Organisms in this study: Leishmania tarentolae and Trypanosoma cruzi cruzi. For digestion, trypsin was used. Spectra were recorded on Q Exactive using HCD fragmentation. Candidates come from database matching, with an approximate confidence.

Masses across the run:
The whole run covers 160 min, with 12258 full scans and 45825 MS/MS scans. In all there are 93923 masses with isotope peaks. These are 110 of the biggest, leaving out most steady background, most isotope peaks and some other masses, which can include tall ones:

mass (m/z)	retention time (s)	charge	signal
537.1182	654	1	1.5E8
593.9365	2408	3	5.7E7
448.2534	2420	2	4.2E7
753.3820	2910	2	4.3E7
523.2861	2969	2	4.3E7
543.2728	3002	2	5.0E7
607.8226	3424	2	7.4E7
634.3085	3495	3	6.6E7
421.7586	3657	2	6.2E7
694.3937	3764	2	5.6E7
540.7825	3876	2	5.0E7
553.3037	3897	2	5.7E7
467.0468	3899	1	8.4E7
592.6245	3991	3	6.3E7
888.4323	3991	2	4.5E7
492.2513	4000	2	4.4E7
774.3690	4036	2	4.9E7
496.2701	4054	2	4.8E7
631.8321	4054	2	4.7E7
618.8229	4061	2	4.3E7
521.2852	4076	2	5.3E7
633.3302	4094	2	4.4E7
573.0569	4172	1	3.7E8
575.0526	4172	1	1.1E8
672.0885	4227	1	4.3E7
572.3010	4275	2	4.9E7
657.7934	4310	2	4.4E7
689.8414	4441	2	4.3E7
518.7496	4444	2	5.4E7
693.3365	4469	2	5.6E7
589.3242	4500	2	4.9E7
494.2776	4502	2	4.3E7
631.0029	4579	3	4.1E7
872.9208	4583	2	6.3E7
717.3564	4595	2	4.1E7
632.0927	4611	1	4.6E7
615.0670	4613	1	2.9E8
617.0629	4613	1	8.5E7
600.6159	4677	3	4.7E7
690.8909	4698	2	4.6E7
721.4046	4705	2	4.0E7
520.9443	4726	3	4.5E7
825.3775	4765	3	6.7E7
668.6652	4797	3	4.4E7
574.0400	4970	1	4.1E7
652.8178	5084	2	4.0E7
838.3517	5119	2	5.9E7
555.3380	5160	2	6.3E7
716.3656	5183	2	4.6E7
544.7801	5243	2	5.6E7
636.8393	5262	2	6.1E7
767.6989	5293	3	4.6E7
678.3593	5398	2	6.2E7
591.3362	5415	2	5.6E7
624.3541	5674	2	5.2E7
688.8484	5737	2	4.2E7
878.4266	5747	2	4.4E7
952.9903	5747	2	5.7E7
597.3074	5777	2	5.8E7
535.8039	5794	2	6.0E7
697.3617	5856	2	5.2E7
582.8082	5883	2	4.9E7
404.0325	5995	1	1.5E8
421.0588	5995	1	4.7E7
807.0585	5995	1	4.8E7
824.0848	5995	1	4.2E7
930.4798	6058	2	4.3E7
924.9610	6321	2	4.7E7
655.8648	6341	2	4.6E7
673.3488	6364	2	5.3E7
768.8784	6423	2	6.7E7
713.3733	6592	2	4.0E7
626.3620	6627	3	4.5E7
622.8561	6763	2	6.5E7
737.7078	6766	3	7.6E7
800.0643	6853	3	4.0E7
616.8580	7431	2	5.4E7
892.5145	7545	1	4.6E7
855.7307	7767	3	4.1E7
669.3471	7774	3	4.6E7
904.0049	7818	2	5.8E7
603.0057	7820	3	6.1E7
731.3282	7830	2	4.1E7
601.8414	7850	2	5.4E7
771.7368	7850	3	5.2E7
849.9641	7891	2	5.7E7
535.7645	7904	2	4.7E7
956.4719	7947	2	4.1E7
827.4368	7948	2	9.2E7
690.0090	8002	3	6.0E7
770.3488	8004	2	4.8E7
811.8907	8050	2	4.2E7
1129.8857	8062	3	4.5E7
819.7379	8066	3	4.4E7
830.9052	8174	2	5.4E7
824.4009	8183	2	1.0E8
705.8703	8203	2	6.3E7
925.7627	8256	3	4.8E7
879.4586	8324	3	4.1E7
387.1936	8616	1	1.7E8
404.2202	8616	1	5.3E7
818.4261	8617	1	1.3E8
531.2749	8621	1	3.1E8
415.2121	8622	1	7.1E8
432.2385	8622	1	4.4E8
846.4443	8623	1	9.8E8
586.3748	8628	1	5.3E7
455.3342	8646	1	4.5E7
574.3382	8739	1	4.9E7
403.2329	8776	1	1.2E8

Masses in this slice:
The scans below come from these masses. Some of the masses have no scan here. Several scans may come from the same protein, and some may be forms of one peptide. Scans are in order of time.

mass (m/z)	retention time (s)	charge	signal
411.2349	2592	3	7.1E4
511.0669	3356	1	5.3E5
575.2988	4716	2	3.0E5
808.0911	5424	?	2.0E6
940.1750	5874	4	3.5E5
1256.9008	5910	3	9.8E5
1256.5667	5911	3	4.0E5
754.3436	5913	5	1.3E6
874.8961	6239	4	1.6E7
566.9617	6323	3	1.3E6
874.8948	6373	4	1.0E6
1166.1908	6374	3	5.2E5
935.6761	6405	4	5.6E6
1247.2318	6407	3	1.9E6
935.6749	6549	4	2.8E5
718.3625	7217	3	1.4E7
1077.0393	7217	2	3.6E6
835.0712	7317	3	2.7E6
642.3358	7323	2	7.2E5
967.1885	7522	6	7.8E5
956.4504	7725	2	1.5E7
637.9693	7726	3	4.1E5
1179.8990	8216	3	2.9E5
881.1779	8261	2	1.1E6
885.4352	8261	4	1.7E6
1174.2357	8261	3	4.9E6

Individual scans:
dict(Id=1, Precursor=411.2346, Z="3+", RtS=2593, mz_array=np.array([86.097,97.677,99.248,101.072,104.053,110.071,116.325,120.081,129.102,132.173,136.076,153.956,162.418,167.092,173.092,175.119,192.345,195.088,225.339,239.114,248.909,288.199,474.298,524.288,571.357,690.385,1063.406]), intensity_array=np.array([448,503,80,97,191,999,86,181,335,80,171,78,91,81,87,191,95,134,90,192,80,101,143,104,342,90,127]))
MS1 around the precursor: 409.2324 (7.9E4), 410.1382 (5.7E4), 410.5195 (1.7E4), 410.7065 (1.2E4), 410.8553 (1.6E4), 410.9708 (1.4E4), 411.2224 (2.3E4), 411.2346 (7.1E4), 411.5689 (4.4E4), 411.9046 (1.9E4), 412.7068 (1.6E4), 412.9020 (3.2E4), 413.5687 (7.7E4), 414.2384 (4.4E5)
Identified fragments: y1 +R = 175.12; y2 +L = 288.20; y4 +SV = 474.30; y5 +P = 571.36; b2 +TH = 239.11; b5 +LTA = 524.29; int. TA = 173.09; immonium L/I = 86.10; immonium H = 110.07
Putative peptide: THLTAHPSVLR
Match probability: 0.99
From: Uncharacterized protein (LtaPh_1811700, A0A640KEG6)

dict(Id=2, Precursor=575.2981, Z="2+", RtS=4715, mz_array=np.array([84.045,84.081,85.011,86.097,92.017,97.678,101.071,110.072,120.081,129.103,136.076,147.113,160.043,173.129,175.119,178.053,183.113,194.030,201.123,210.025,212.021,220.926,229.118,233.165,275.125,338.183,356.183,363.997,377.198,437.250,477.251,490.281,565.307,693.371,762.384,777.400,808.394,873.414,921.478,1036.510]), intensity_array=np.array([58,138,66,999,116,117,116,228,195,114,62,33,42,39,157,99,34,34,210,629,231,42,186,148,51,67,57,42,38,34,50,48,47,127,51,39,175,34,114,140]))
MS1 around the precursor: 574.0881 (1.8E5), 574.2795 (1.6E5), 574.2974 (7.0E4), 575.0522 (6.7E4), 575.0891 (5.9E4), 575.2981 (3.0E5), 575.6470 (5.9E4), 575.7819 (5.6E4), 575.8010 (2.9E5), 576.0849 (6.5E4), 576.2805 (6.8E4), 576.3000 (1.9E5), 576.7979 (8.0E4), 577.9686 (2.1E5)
Identified fragments: y1 +R = 175.12; y2 +Y = 338.18; y3 +V = 437.25; y4 +Q = 565.31; y5 +Q = 693.37; y6 +D = 808.39; y7 +I = 921.48; y8 +D = 1036.51; b2 +ID = 229.12; a2 = 201.12; immonium Q-NH3 = 84.05; immonium L/I = 86.10; immonium Q = 101.07; immonium Y = 136.08
Putative peptide: IDIDQQVYR
Match probability: 0.99
From: P27 protein (LtaPh_2810500, A0A640KL16)

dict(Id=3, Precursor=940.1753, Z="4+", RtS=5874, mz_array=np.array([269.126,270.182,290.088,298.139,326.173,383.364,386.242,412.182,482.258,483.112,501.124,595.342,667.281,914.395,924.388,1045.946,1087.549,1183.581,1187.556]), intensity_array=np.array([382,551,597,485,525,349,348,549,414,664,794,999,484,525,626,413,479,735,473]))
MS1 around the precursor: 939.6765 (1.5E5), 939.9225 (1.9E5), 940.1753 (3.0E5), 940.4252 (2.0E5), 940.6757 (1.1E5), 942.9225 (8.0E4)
Identified fragments: y11 = 1187.56; y19++ = 924.39; y22++ +TAA = 1045.95; b3 +GVL = 270.18; b5 +PD = 482.26; b6 +L = 595.34; b12 = 1183.58; int. PAE = 298.14; int. PAEN = 412.18
Putative peptide: GVLPDLPM[Oxidation]DASAPAENATAASADGGGTDGSHHYESKGSV picked at isotope +2
Match probability: 0.60
Runners-up: something unlisted (confidence 0.40)
From: Uncharacterized protein (LtaPh_2624200, A0A640KK23), if the peptide is right

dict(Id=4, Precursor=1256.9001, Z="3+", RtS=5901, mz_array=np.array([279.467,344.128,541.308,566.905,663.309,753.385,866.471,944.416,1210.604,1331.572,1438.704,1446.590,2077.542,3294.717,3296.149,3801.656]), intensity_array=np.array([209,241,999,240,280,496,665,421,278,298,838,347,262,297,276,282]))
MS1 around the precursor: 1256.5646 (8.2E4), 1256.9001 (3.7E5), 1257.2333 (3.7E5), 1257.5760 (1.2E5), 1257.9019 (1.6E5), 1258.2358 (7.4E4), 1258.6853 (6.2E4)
Identified fragments: y5 = 663.31; y8 +GSH = 944.42; y13 = 1331.57; y14 +D = 1446.59; b5 = 541.31; b7 +PD = 753.39; b8 +L = 866.47; b14 = 1438.70; int. PMD = 344.13
Putative peptide: DRGVLPDLPMDASAPAENATAASADGGGTDGSHHYESK picked at isotope +1
Match probability: 0.60
Runners-up: something unlisted (confidence 0.40)
From: Uncharacterized protein (LtaPh_2624200, A0A640KK23), if the peptide is right

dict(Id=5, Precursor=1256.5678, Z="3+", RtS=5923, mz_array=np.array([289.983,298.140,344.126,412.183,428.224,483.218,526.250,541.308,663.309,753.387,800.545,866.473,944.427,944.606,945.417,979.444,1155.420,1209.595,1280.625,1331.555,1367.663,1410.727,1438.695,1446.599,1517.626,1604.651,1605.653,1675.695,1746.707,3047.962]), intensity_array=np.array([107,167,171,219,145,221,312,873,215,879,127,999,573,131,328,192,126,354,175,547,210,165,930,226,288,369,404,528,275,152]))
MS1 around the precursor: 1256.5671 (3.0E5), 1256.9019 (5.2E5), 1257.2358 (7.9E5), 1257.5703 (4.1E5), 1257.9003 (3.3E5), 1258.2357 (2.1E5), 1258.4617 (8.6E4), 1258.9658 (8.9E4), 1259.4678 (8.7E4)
Identified fragments: y4 = 526.25; y5 +H = 663.31; y8 +GSH = 944.43; y13 = 1331.56; y14 +D = 1446.60; y15 +A = 1517.63; y16 +S = 1604.65; y17 +A = 1675.70; y18 +A = 1746.71; b4 = 428.22; b5 +L = 541.31; b7 +PD = 753.39; b8 +L = 866.47; b11 +PMD = 1209.60; b12 +A = 1280.63; b13 +S = 1367.66; b14 +A = 1438.70; int. PAE = 298.14; int. PMD = 344.13; int. PAEN = 412.18; int. PAENA = 483.22; y16 isotope = 1605.65
Putative peptide: DRGVLPDLPMDASAPAENATAASADGGGTDGSHHYESK
Match probability: 0.90
From: Uncharacterized protein (LtaPh_2624200, A0A640KK23)

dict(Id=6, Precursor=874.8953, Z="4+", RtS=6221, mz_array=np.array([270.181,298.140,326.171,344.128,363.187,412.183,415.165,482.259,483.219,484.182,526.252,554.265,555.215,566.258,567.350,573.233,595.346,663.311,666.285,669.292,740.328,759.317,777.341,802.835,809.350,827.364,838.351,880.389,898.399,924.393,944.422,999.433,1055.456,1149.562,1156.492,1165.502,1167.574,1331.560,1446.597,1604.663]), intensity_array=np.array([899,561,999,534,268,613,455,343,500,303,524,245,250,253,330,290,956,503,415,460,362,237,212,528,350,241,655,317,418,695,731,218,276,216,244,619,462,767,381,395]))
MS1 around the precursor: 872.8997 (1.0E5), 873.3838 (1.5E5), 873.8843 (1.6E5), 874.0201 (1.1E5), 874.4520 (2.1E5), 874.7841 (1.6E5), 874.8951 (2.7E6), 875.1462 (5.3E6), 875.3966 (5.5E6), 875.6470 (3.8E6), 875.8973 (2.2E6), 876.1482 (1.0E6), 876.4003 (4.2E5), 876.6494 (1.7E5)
Compared with scan 5, this peptide measures about 271.13 Da lighter. Recurring here: that scan's y4, y5, y8, y13, y14 and y16. Moved by the same mass: that scan's b5 to 270.18 (b3 here), b7 to 482.26 (b5 here), b8 to 595.35 (b6 here), b14 to 1167.57 (b12 here).
Identified fragments: y3 +ESK = 363.19; y4 +Y = 526.25; y5 +H = 663.31; y8 +GSH = 944.42; y13 = 1331.56; y13++ = 666.29; y14 +D = 1446.60; y15++ +A = 759.32; y16 +S = 1604.66; y16++ = 802.84; y17++ +A = 838.35; y19++ +TA = 924.39; y24++ = 1165.50; y24+++ = 777.34; b3 +GVL = 270.18; b5 +PD = 482.26; b6 +L = 595.35; b12 = 1167.57; y24-H2O++ = 1156.49; b12-H2O = 1149.56; a6 = 567.35; int. PAE = 298.14; int. LPD = 326.17; int. PMD = 344.13; int. PAEN = 412.18; int. PMDA = 415.17; int. PAENA = 483.22; int. PDLPM = 554.27; int. PMDASA = 573.23; int. PDLPMD = 669.29
Putative peptide: GVLPDLPMDASAPAENATAASADGGGTDGSHHYESK
Match probability: 0.90
From: Uncharacterized protein (LtaPh_2624200, A0A640KK23)

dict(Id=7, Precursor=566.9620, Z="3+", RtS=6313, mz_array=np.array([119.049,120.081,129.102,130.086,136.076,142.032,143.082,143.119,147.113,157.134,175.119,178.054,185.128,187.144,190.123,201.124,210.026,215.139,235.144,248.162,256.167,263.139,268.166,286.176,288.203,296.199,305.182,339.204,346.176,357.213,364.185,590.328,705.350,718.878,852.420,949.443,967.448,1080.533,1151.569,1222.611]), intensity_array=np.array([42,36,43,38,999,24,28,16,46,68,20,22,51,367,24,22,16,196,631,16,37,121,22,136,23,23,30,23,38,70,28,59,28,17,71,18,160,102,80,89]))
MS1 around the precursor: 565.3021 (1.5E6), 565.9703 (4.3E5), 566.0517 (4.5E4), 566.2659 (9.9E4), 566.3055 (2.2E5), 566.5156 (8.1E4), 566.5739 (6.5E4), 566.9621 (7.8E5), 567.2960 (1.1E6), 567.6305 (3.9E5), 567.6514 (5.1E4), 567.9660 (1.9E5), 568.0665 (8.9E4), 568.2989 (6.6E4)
Identified fragments: y1 +K = 147.11; y2 +T = 248.16; y3 +G = 305.18; y5 +RE = 590.33; y6 +D = 705.35; y7 +F = 852.42; y8 +D = 967.45; y9 +I = 1080.53; y10 +A = 1151.57; y11 +A = 1222.61; y13++ +TL = 718.88; b2 +YV = 263.14; b3 +T = 364.19; y1-H2O = 129.10; y1-NH3 = 130.09; y8-H2O = 949.44; b3-H2O = 346.18; a2 = 235.14; int. AA = 143.08; int. LA-CO = 157.13; int. LA = 185.13; int. TL-CO = 187.14; int. VT = 201.12; int. TL = 215.14; int. LAA = 256.17; int. TLA-H2O = 268.17; int. TLA = 286.18; int. TLAA = 357.21; immonium F = 120.08; immonium Y = 136.08
Putative peptide: YVTLAAIDFDREGTK
Match probability: 0.99
From: Uncharacterized protein (LtaPh_2624200, A0A640KK23)

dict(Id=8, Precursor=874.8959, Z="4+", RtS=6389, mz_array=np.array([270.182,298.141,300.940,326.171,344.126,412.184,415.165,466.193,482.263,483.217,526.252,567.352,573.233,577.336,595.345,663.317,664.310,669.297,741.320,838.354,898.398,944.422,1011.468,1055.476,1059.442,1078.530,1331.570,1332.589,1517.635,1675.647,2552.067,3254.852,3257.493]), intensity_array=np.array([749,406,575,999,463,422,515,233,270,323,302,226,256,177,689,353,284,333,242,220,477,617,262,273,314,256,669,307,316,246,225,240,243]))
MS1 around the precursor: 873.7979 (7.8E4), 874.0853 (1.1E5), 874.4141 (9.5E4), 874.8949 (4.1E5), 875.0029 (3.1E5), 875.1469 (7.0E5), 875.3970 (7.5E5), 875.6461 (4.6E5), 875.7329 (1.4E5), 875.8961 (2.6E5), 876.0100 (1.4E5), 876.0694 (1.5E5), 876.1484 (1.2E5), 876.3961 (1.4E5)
The same precursor as scan 6, but 3 min later. Shared peaks include scan 6's b3, b5, b6, y4, y5, y8, y13 and y17++.
Identified fragments: y4 = 526.25; y5 +H = 663.32; y8 +GSH = 944.42; y9 +D = 1059.44; y13 = 1331.57; y15 +AD = 1517.64; y17++ +AS = 838.35; b3 +GVL = 270.18; b5 +PD = 482.26; b6 +L = 595.35; b6-H2O = 577.34; b11-H2O = 1078.53; a6 = 567.35; int. PAE = 298.14; int. LPD = 326.17; int. PMD = 344.13; int. PAEN = 412.18; int. PMDA = 415.17; int. PMDASA = 573.23; int. PDLPMD = 669.30
Putative peptide: GVLPDLPMDASAPAENATAASADGGGTDGSHHYESK
Match probability: 0.90
From: Uncharacterized protein (LtaPh_2624200, A0A640KK23)

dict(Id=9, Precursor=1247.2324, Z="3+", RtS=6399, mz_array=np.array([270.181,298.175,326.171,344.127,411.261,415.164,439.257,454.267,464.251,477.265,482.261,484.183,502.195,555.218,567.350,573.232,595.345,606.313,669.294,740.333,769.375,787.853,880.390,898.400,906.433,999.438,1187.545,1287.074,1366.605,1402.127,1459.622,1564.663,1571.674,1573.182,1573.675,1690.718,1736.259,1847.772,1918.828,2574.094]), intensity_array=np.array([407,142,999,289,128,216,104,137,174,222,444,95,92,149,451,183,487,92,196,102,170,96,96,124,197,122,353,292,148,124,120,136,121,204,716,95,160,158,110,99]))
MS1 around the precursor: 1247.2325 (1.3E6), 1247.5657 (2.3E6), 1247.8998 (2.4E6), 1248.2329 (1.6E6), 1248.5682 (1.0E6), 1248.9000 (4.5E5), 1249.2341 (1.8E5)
Relative to scan 8, the neutral mass is about 243.12 Da heavier. Shared peaks include scan 8's b3, b5 and b6. Shifted by that mass: scan 8's y4 to 769.38 (y7 here), y5 to 906.43 (y8 here), y8 to 1187.55 (y11 here).
Identified fragments: y5 = 477.27; y6 +E = 606.31; y7 +Y = 769.38; y8 +H = 906.43; y11 +GSH = 1187.55; y16++ = 787.85; y19 +SAD = 1847.77; y20 +A = 1918.83; y27++ = 1287.07; y33++ = 1573.18; b3 +GVL = 270.18; b5 +PD = 482.26; b6 +L = 595.35; y33-NH3++ = 1564.66; b5-H2O = 464.25; a5 = 454.27; a6 = 567.35; int. LPD = 326.17; int. PMD = 344.13; int. PMDA = 415.16; int. LPDL = 439.26; int. PMDAS = 502.20; int. PMDASA = 573.23; int. PDLPMD = 669.29; y33++ isotope = 1573.68
Putative peptide: GVLPDLPMDASAPAENATAASADGGGTDGSHHYESKGSV
Match probability: 0.90
From: Uncharacterized protein (LtaPh_2624200, A0A640KK23)

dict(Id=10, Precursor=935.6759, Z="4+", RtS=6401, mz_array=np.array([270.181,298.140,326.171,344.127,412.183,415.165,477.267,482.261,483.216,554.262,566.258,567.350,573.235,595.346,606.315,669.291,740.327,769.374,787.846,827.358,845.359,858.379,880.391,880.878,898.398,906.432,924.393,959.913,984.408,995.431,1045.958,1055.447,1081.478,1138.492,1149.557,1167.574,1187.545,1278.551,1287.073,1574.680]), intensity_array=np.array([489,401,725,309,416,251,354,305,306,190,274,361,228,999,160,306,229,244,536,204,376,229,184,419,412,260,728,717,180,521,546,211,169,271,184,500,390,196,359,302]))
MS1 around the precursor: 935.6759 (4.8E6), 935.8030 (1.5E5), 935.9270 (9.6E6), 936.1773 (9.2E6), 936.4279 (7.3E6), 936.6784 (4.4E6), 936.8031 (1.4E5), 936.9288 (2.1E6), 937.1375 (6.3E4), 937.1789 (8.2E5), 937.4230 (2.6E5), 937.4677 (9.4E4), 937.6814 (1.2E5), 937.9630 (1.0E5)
Same neutral mass as scan 9, at another charge and at about the same time. The peaks in common include that scan's b6, y5, y6, y7, y8, y11, y16++ and y27++.
Identified fragments: y5 = 477.27; y6 +E = 606.32; y7 +Y = 769.37; y8 +H = 906.43; y11 +GSH = 1187.55; y16 = 1574.68; y16++ = 787.85; y17++ +D = 845.36; y18++ +A = 880.88; y19++ +S = 924.39; y20++ +A = 959.91; y21++ +A = 995.43; y22++ +T = 1045.96; y23++ +A = 1081.48; y24++ +N = 1138.49; y27++ +PAE = 1287.07; y27+++ = 858.38; b3 +GVL = 270.18; b5 +PD = 482.26; b6 +L = 595.35; b12 = 1167.57; y27-NH3++ = 1278.55; b12-H2O = 1149.56; a6 = 567.35; int. PAE = 298.14; int. LPD = 326.17; int. PMD = 344.13; int. PAEN = 412.18; int. PMDA = 415.17; int. PDLPM = 554.26; int. PMDASA = 573.24; int. PDLPMD = 669.29
Putative peptide: GVLPDLPMDASAPAENATAASADGGGTDGSHHYESKGSV
Match probability: 0.90
From: Uncharacterized protein (LtaPh_2624200, A0A640KK23)

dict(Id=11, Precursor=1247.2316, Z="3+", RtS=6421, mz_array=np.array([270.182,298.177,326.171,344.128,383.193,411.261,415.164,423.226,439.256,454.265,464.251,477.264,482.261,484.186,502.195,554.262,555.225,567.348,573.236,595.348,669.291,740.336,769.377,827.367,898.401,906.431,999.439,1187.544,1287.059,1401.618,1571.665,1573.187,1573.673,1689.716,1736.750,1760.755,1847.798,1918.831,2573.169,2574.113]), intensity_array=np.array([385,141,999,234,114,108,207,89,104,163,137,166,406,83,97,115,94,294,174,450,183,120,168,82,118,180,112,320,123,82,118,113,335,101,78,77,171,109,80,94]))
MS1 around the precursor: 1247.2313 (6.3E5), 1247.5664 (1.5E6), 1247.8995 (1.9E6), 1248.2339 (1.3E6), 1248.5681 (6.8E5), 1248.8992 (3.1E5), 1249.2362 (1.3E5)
The same neutral mass as scan 10, in a different charge state and at about the same time. The peaks in common include scan 10's b3, b5, b6, y5, y7, y8, y11 and y27++.
Identified fragments: y5 = 477.26; y7 +YE = 769.38; y8 +H = 906.43; y11 +GSH = 1187.54; y17 = 1689.72; y18 +A = 1760.76; y19 +S = 1847.80; y20 +A = 1918.83; y27++ = 1287.06; y30++ +ASA = 1401.62; y33++ +PMD = 1573.19; b3 +GVL = 270.18; b5 +PD = 482.26; b6 +L = 595.35; b5-H2O = 464.25; a5 = 454.27; a6 = 567.35; int. LPD = 326.17; int. PMD = 344.13; int. PMDA = 415.16; int. PDLP = 423.23; int. LPDL = 439.26; int. PMDAS = 502.20; int. PDLPM = 554.26; int. PMDASA = 573.24; int. PDLPMD = 669.29
Putative peptide: GVLPDLPMDASAPAENATAASADGGGTDGSHHYESKGSV
Match probability: 0.90
From: Uncharacterized protein (LtaPh_2624200, A0A640KK23)

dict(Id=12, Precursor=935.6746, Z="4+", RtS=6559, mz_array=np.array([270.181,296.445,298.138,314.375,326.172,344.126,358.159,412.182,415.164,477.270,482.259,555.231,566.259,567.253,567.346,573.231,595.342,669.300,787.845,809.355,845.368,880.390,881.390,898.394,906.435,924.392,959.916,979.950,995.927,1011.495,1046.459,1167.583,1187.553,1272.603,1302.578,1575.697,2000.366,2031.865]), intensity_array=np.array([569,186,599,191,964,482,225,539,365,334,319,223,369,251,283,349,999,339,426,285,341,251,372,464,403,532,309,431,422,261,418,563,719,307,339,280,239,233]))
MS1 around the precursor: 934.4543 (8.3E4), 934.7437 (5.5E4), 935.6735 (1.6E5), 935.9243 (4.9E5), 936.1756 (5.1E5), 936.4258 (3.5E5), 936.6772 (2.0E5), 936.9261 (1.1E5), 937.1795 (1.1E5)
Same neutral mass as scan 11, at another charge, but 2 min later. The peaks in common include scan 11's b3, b5, b6, y5, y8 and y11.
Identified fragments: y5 = 477.27; y8 +HYE = 906.44; y11 +GSH = 1187.55; y12 +D = 1302.58; y16++ = 787.85; y17++ +D = 845.37; y19++ +SA = 924.39; y20++ +A = 959.92; b3 +GVL = 270.18; b5 +PD = 482.26; b6 +L = 595.34; b12 = 1167.58; int. PAE = 298.14; int. LPD = 326.17; int. PMD = 344.13; int. PAEN = 412.18; int. PMDA = 415.16
Putative peptide: GVLPDLPMDASAPAENATAASADGGGTDGSHHYESKGSV
Match probability: 0.90
From: Uncharacterized protein (LtaPh_2624200, A0A640KK23)

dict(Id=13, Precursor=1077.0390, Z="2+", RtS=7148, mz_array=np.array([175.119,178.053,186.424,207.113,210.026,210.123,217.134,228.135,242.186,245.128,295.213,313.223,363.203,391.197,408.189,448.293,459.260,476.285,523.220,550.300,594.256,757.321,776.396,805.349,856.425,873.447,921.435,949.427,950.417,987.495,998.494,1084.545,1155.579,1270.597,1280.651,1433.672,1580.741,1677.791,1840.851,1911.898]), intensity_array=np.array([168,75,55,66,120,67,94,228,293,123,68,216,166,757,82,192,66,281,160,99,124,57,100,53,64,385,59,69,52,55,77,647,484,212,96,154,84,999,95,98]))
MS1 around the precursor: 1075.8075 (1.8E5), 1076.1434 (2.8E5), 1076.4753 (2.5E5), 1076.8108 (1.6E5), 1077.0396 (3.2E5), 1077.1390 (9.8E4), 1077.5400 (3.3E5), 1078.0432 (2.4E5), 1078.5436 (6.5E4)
Identified fragments: y1 +R = 175.12; y4 +FVE = 550.30; y6 +PE = 776.40; y7 +P = 873.45; y8 +N = 987.50; y9 +P = 1084.55; y10 +A = 1155.58; y11 +D = 1270.60; y12 +Y = 1433.67; y13 +F = 1580.74; y14 +P = 1677.79; y15 +Y = 1840.85; y16 +A = 1911.90; b2 +LK = 242.19; b3 +A = 313.22; b4 +Y = 476.29; b8 = 998.49; y7-NH3 = 856.43; b3-H2O = 295.21; b4-NH3 = 459.26; a4 = 448.29; int. PF-CO = 217.13; int. PF = 245.13; int. KAY = 363.20; int. YPF = 408.19; int. PFYD = 523.22; int. PFYDA = 594.26
Putative peptide: LKAYPFYDAPNPPEFVER
Match probability: 0.99
From: Uncharacterized protein (LtaPh_2624200, A0A640KK23)

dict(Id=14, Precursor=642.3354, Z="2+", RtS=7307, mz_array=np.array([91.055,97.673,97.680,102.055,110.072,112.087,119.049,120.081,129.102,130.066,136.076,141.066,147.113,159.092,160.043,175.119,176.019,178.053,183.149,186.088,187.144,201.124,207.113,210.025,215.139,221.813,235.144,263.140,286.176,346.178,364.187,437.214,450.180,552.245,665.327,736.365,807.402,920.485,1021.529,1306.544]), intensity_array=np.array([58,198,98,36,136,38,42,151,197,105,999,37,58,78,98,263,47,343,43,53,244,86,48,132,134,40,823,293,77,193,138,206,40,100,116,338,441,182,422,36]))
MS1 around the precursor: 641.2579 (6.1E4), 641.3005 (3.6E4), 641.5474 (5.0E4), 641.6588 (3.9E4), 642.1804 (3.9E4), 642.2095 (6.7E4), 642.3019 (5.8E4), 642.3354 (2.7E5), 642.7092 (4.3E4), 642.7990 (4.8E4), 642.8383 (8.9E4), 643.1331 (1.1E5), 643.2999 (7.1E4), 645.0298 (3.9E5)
Relative to scan 7, this peptide measures about 415.21 Da lighter. Shared peaks include scan 7's b2 and b3. Shifted by that mass: that scan's y5 to 175.12 (y1 here), y7 to 437.21 (y3 here), y8 to 552.25 (y4 here), y9 to 665.33 (y5 here), y10 to 736.37 (y6 here).
Identified fragments: y1 +R = 175.12; y3 +FD = 437.21; y4 +D = 552.25; y5 +I = 665.33; y6 +A = 736.37; y7 +A = 807.40; y8 +L = 920.49; y9 +T = 1021.53; b2 +YV = 263.14; b3 +T = 364.19; b3-H2O = 346.18; a2 = 235.14; int. TL-CO = 187.14; int. VT = 201.12; int. TL = 215.14; int. TLA = 286.18; immonium R-NH3 = 112.09; immonium F = 120.08; immonium Y = 136.08
Putative peptide: YVTLAAIDFDR
Match probability: 0.99
From: Uncharacterized protein (LtaPh_2624200, A0A640KK23)

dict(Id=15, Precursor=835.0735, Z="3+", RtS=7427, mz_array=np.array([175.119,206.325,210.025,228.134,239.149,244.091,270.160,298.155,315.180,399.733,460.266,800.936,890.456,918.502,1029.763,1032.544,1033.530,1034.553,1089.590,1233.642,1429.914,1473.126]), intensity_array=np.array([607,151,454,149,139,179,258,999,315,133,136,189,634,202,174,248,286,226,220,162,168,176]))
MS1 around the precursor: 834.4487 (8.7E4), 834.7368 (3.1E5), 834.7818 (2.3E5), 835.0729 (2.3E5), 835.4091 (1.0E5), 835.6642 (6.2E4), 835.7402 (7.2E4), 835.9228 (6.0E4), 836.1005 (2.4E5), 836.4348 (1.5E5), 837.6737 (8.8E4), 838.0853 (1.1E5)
Identified fragments: none
Putative peptide: unknown

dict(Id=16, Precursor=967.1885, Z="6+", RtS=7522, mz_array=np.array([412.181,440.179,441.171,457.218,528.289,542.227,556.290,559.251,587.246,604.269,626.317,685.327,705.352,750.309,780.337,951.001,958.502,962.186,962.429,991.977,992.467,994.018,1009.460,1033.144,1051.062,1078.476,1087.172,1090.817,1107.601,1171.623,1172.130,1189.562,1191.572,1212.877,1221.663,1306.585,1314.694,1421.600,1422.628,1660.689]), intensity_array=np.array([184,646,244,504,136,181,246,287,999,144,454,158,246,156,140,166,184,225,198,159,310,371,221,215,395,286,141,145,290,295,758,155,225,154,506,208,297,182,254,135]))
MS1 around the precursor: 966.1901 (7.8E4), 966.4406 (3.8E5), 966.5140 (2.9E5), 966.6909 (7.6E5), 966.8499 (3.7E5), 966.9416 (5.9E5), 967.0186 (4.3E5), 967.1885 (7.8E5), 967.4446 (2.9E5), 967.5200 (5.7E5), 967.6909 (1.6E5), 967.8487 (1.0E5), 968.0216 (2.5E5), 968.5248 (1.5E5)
Identified fragments: none
Putative peptide: no peptide assigned

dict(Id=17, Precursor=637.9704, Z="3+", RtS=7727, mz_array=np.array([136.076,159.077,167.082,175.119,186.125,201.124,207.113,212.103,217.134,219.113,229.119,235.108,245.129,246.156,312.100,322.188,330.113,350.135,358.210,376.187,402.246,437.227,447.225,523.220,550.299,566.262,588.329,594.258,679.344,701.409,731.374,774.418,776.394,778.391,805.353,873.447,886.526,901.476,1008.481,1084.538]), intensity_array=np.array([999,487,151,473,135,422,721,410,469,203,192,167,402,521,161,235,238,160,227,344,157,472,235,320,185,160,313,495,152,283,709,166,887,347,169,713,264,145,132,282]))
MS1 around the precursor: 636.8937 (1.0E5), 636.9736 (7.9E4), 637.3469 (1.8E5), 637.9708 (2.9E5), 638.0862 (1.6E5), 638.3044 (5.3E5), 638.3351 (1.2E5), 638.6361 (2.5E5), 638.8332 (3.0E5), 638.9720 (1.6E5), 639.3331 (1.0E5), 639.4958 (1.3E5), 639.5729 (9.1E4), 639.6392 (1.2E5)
Against scan 13, this peptide measures about 241.17 Da lighter. Shared peaks include scan 13's y1, y4, y6, y7 and y9. Shifted by that mass: that scan's b4 to 235.11 (b2 here).
Identified fragments: y1 +R = 175.12; y4 +FVE = 550.30; y5 +E = 679.34; y6 +P = 776.39; y7 +P = 873.45; y7++ = 437.23; y9 +PN = 1084.54; b2 +AY = 235.11; a2 = 207.11; int. YDA = 350.14; int. PFYD = 523.22; int. PFYDA = 594.26; immonium Y = 136.08
Putative peptide: AYPFYDAPNPPEFVER
Match probability: 0.90
From: Uncharacterized protein (LtaPh_2624200, A0A640KK23)
Apparently also in the isolation window: DIFAVPEFPNK (2+), giving b2 = 229.12; y3 = 358.21; b3 = 376.19; b4 = 447.23; y6 = 731.37; y8 = 901.48

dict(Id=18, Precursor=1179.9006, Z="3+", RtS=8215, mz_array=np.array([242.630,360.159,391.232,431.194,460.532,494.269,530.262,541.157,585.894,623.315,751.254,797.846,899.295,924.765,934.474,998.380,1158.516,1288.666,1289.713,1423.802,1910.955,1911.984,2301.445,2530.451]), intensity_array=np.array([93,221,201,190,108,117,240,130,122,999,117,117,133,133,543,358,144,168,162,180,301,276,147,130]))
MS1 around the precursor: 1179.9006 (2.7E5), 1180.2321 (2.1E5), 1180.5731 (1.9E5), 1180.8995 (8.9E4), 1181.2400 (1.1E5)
Identified fragments: y5 = 623.32; y8 +PVD = 934.47; y18 = 1910.96; b4 = 541.16; b8 = 899.30; b9 +V = 998.38; int. VPPP = 391.23; int. PFDA = 431.19; int. PFDAV = 530.26
Putative peptide: M[Oxidation]DYDEASAVPFDAVVPPPVSIGTEVPVDPSTYR picked at isotope +1
Match probability: 0.60
Runners-up: something unlisted (confidence 0.40)
From: Uncharacterized protein (LtaPh_2624200, A0A640KK23), if the peptide is right

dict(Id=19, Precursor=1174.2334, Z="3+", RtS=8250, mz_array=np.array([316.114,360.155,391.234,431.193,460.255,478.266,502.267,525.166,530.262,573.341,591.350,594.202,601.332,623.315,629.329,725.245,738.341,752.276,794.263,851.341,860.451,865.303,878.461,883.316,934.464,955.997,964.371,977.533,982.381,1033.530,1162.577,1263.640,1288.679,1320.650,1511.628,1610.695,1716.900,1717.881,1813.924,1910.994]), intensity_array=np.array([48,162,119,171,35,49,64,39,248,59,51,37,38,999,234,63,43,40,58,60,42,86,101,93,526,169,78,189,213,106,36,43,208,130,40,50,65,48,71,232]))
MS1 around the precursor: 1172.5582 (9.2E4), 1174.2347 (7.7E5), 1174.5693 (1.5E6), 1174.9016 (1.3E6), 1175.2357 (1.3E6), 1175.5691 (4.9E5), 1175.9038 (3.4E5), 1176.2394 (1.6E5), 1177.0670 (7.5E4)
Identified fragments: y5 = 623.32; y6 +D = 738.34; y8 +PV = 934.46; y9 +V = 1033.53; y10 +E = 1162.58; y11 +T = 1263.64; y12 +G = 1320.65; y16 = 1716.90; y17 +P = 1813.92; y18 +P = 1910.99; y18++ = 956.00; b4 = 525.17; b6 +EA = 725.25; b8 +SA = 883.32; b9 +V = 982.38; b14 = 1511.63; b15 +V = 1610.70; b7-H2O = 794.26; b8-H2O = 865.30; b9-H2O = 964.37; int. DEA = 316.11; int. PFD = 360.16; int. VPPP = 391.23; int. PFDA = 431.19; int. PPPVS = 478.27; int. PFDAV = 530.26; int. PPPVSI = 591.35; int. PFDAVV = 629.33
Putative peptide: MDYDEASAVPFDAVVPPPVSIGTEVPVDPSTYR
Match probability: 0.90
From: Uncharacterized protein (LtaPh_2624200, A0A640KK23)

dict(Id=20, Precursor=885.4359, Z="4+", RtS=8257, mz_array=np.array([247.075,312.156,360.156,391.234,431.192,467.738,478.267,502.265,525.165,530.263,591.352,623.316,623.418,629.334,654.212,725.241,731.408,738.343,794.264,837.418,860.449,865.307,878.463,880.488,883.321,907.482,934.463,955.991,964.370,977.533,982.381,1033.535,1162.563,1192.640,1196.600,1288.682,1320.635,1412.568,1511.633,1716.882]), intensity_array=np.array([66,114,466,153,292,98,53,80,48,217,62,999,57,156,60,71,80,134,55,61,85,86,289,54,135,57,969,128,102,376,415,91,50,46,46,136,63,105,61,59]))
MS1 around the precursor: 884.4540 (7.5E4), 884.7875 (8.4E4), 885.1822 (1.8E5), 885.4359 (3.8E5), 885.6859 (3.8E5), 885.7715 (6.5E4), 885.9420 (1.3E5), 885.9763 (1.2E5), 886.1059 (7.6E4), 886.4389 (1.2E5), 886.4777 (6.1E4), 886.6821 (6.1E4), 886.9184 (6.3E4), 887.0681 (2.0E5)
Identified fragments: y5 = 623.32; y5++ = 312.16; y6 +D = 738.34; y7 +V = 837.42; y8 +P = 934.46; y8++ = 467.74; y9 +V = 1033.54; y10 +E = 1162.56; y12 +GT = 1320.64; y16 = 1716.88; y17++ +P = 907.48; b2 +MD = 247.08; b4 +YD = 525.17; b5 +E = 654.21; b6 +A = 725.24; b8 +SA = 883.32; b9 +V = 982.38; b13 = 1412.57; b14 +V = 1511.63; b7-H2O = 794.26; b8-H2O = 865.31; b9-H2O = 964.37; int. PFD = 360.16; int. PFDA = 431.19; int. PFDAV = 530.26; int. PFDAVV = 629.33
Putative peptide: MDYDEASAVPFDAVVP[Oxidation]PPVSIGTEVPVDPSTYR picked at isotope +2
Match probability: 0.50
Runners-up: MDYDEASAVP[Oxidation]FDAVVPPPVSIGTEVPVDPSTYR picked at isotope +2 (confidence 0.20); MDYDEASAVPFDAVVPP[Oxidation]PVSIGTEVPVDPSTYR picked at isotope +2 (confidence 0.15); something unlisted (confidence 0.15)
These differ only in where the modification sits.
From: Uncharacterized protein (LtaPh_2624200, A0A640KK23)

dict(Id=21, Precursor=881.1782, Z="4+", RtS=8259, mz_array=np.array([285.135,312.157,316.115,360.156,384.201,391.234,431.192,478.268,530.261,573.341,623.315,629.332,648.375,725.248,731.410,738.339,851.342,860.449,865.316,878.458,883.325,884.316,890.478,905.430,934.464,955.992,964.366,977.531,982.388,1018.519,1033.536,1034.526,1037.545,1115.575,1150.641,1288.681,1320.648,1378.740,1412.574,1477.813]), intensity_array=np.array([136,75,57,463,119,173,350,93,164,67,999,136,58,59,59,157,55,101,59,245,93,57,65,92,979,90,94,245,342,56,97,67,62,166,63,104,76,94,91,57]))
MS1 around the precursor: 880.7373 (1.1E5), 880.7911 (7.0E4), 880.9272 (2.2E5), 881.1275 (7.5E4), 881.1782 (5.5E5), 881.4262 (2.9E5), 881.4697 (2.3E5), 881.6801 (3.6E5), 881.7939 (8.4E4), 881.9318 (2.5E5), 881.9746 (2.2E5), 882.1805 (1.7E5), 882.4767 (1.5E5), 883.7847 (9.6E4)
Identified fragments: y5 = 623.32; y6 +D = 738.34; y8 +PV = 934.46; y9 +V = 1033.54; y12 +GTE = 1320.65; y18++ = 955.99; b6 = 725.25; b8 +SA = 883.33; b9 +V = 982.39; b13 = 1412.57; b8-H2O = 865.32; b9-H2O = 964.37; int. PVD = 312.16; int. DEA = 316.12; int. PFD = 360.16; int. VPPP = 391.23; int. PFDA = 431.19; int. PPPVS = 478.27; int. PFDAV = 530.26; int. PFDAVV = 629.33
Putative peptide: MDYDEASAVPFDAVVPPPVSIGTEVPVDPSTYR picked at isotope +1
Match probability: 0.90
From: Uncharacterized protein (LtaPh_2624200, A0A640KK23)

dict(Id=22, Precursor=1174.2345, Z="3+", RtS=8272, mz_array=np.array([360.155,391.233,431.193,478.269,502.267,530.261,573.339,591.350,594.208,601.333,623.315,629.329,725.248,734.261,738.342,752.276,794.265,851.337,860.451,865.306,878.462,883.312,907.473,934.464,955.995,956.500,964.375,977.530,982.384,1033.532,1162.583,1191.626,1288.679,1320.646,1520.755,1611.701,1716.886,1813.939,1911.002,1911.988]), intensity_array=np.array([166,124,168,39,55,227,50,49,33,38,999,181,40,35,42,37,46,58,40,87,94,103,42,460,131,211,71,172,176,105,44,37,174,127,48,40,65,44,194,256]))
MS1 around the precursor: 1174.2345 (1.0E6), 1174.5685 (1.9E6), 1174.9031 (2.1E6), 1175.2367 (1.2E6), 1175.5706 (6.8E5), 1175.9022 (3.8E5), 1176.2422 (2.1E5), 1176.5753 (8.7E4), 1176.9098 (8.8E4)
The same precursor as scan 19 and at about the same time. Recurring here: that scan's y8, y9, y10, y12, y16, y17, y18 and y18++.
Identified fragments: y5 = 623.32; y6 +D = 738.34; y8 +PV = 934.46; y9 +V = 1033.53; y10 +E = 1162.58; y12 +GT = 1320.65; y14 +SI = 1520.76; y16 +PV = 1716.89; y17 +P = 1813.94; y17++ = 907.47; y18 +P = 1911.00; y18++ = 956.00; b6 = 725.25; b8 +SA = 883.31; b9 +V = 982.38; b7-H2O = 794.27; b8-H2O = 865.31; b9-H2O = 964.38; int. PFD = 360.16; int. VPPP = 391.23; int. PFDA = 431.19; int. PPPVS = 478.27; int. PFDAV = 530.26; int. PPPVSI = 591.35; int. PFDAVV = 629.33; y18++ isotope = 956.50
Putative peptide: MDYDEASAVPFDAVVPPPVSIGTEVPVDPSTYR
Match probability: 0.90
From: Uncharacterized protein (LtaPh_2624200, A0A640KK23)

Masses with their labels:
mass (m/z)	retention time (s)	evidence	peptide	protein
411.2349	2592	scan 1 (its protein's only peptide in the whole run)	THLTAHPSVLR	Uncharacterized protein (A0A640KEG6) (rests on one peptide)
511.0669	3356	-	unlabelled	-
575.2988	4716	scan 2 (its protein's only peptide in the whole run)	IDIDQQVYR	P27 protein (A0A640KL16) (rests on one peptide)
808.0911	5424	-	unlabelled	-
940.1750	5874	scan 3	GVLPDLPM[Oxidation]DASAPAENATAASADGGGTDGSHHYESKGSV picked at isotope +2 (uncertain)	Uncharacterized protein (A0A640KK23), if the peptide is right
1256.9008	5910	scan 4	DRGVLPDLPMDASAPAENATAASADGGGTDGSHHYESK picked at isotope +1 (uncertain)	Uncharacterized protein (A0A640KK23), if the peptide is right
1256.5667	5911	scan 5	DRGVLPDLPMDASAPAENATAASADGGGTDGSHHYESK	Uncharacterized protein (A0A640KK23)
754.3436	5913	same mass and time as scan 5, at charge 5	DRGVLPDLPMDASAPAENATAASADGGGTDGSHHYESK	Uncharacterized protein (A0A640KK23)
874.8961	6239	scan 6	GVLPDLPMDASAPAENATAASADGGGTDGSHHYESK	Uncharacterized protein (A0A640KK23)
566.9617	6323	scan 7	YVTLAAIDFDREGTK	Uncharacterized protein (A0A640KK23)
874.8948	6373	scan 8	GVLPDLPMDASAPAENATAASADGGGTDGSHHYESK	Uncharacterized protein (A0A640KK23)
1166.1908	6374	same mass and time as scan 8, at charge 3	GVLPDLPMDASAPAENATAASADGGGTDGSHHYESK	Uncharacterized protein (A0A640KK23)
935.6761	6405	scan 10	GVLPDLPMDASAPAENATAASADGGGTDGSHHYESKGSV	Uncharacterized protein (A0A640KK23)
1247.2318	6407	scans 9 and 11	GVLPDLPMDASAPAENATAASADGGGTDGSHHYESKGSV	Uncharacterized protein (A0A640KK23)
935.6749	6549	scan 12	GVLPDLPMDASAPAENATAASADGGGTDGSHHYESKGSV	Uncharacterized protein (A0A640KK23)
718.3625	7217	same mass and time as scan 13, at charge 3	LKAYPFYDAPNPPEFVER	Uncharacterized protein (A0A640KK23)
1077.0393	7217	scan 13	LKAYPFYDAPNPPEFVER	Uncharacterized protein (A0A640KK23)
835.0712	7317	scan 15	unlabelled	-
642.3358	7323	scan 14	YVTLAAIDFDR	Uncharacterized protein (A0A640KK23)
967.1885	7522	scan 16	unlabelled	-
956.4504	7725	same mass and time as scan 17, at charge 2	AYPFYDAPNPPEFVER	Uncharacterized protein (A0A640KK23)
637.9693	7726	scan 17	AYPFYDAPNPPEFVER	Uncharacterized protein (A0A640KK23)
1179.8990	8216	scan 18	M[Oxidation]DYDEASAVPFDAVVPPPVSIGTEVPVDPSTYR picked at isotope +1 (uncertain)	Uncharacterized protein (A0A640KK23), if the peptide is right
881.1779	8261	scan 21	MDYDEASAVPFDAVVPPPVSIGTEVPVDPSTYR picked at isotope +1	Uncharacterized protein (A0A640KK23)
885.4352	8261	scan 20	MDYDEASAVPFDAVVP[Oxidation]PPVSIGTEVPVDPSTYR picked at isotope +2 (site uncertain)	Uncharacterized protein (A0A640KK23)
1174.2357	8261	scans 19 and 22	MDYDEASAVPFDAVVPPPVSIGTEVPVDPSTYR	Uncharacterized protein (A0A640KK23)

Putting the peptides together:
- Scans 5, 6, 7, 8, 9, 10, 11, 12, 13, 14, 17, 19, 20, 21 and 22: 8 peptides of Uncharacterized protein (LtaPh_2624200, A0A640KK23). These scans cover residues 129-143, 173-223 and 227-267 of its 267 residues. Scans 3, 4 and 18 may belong here too.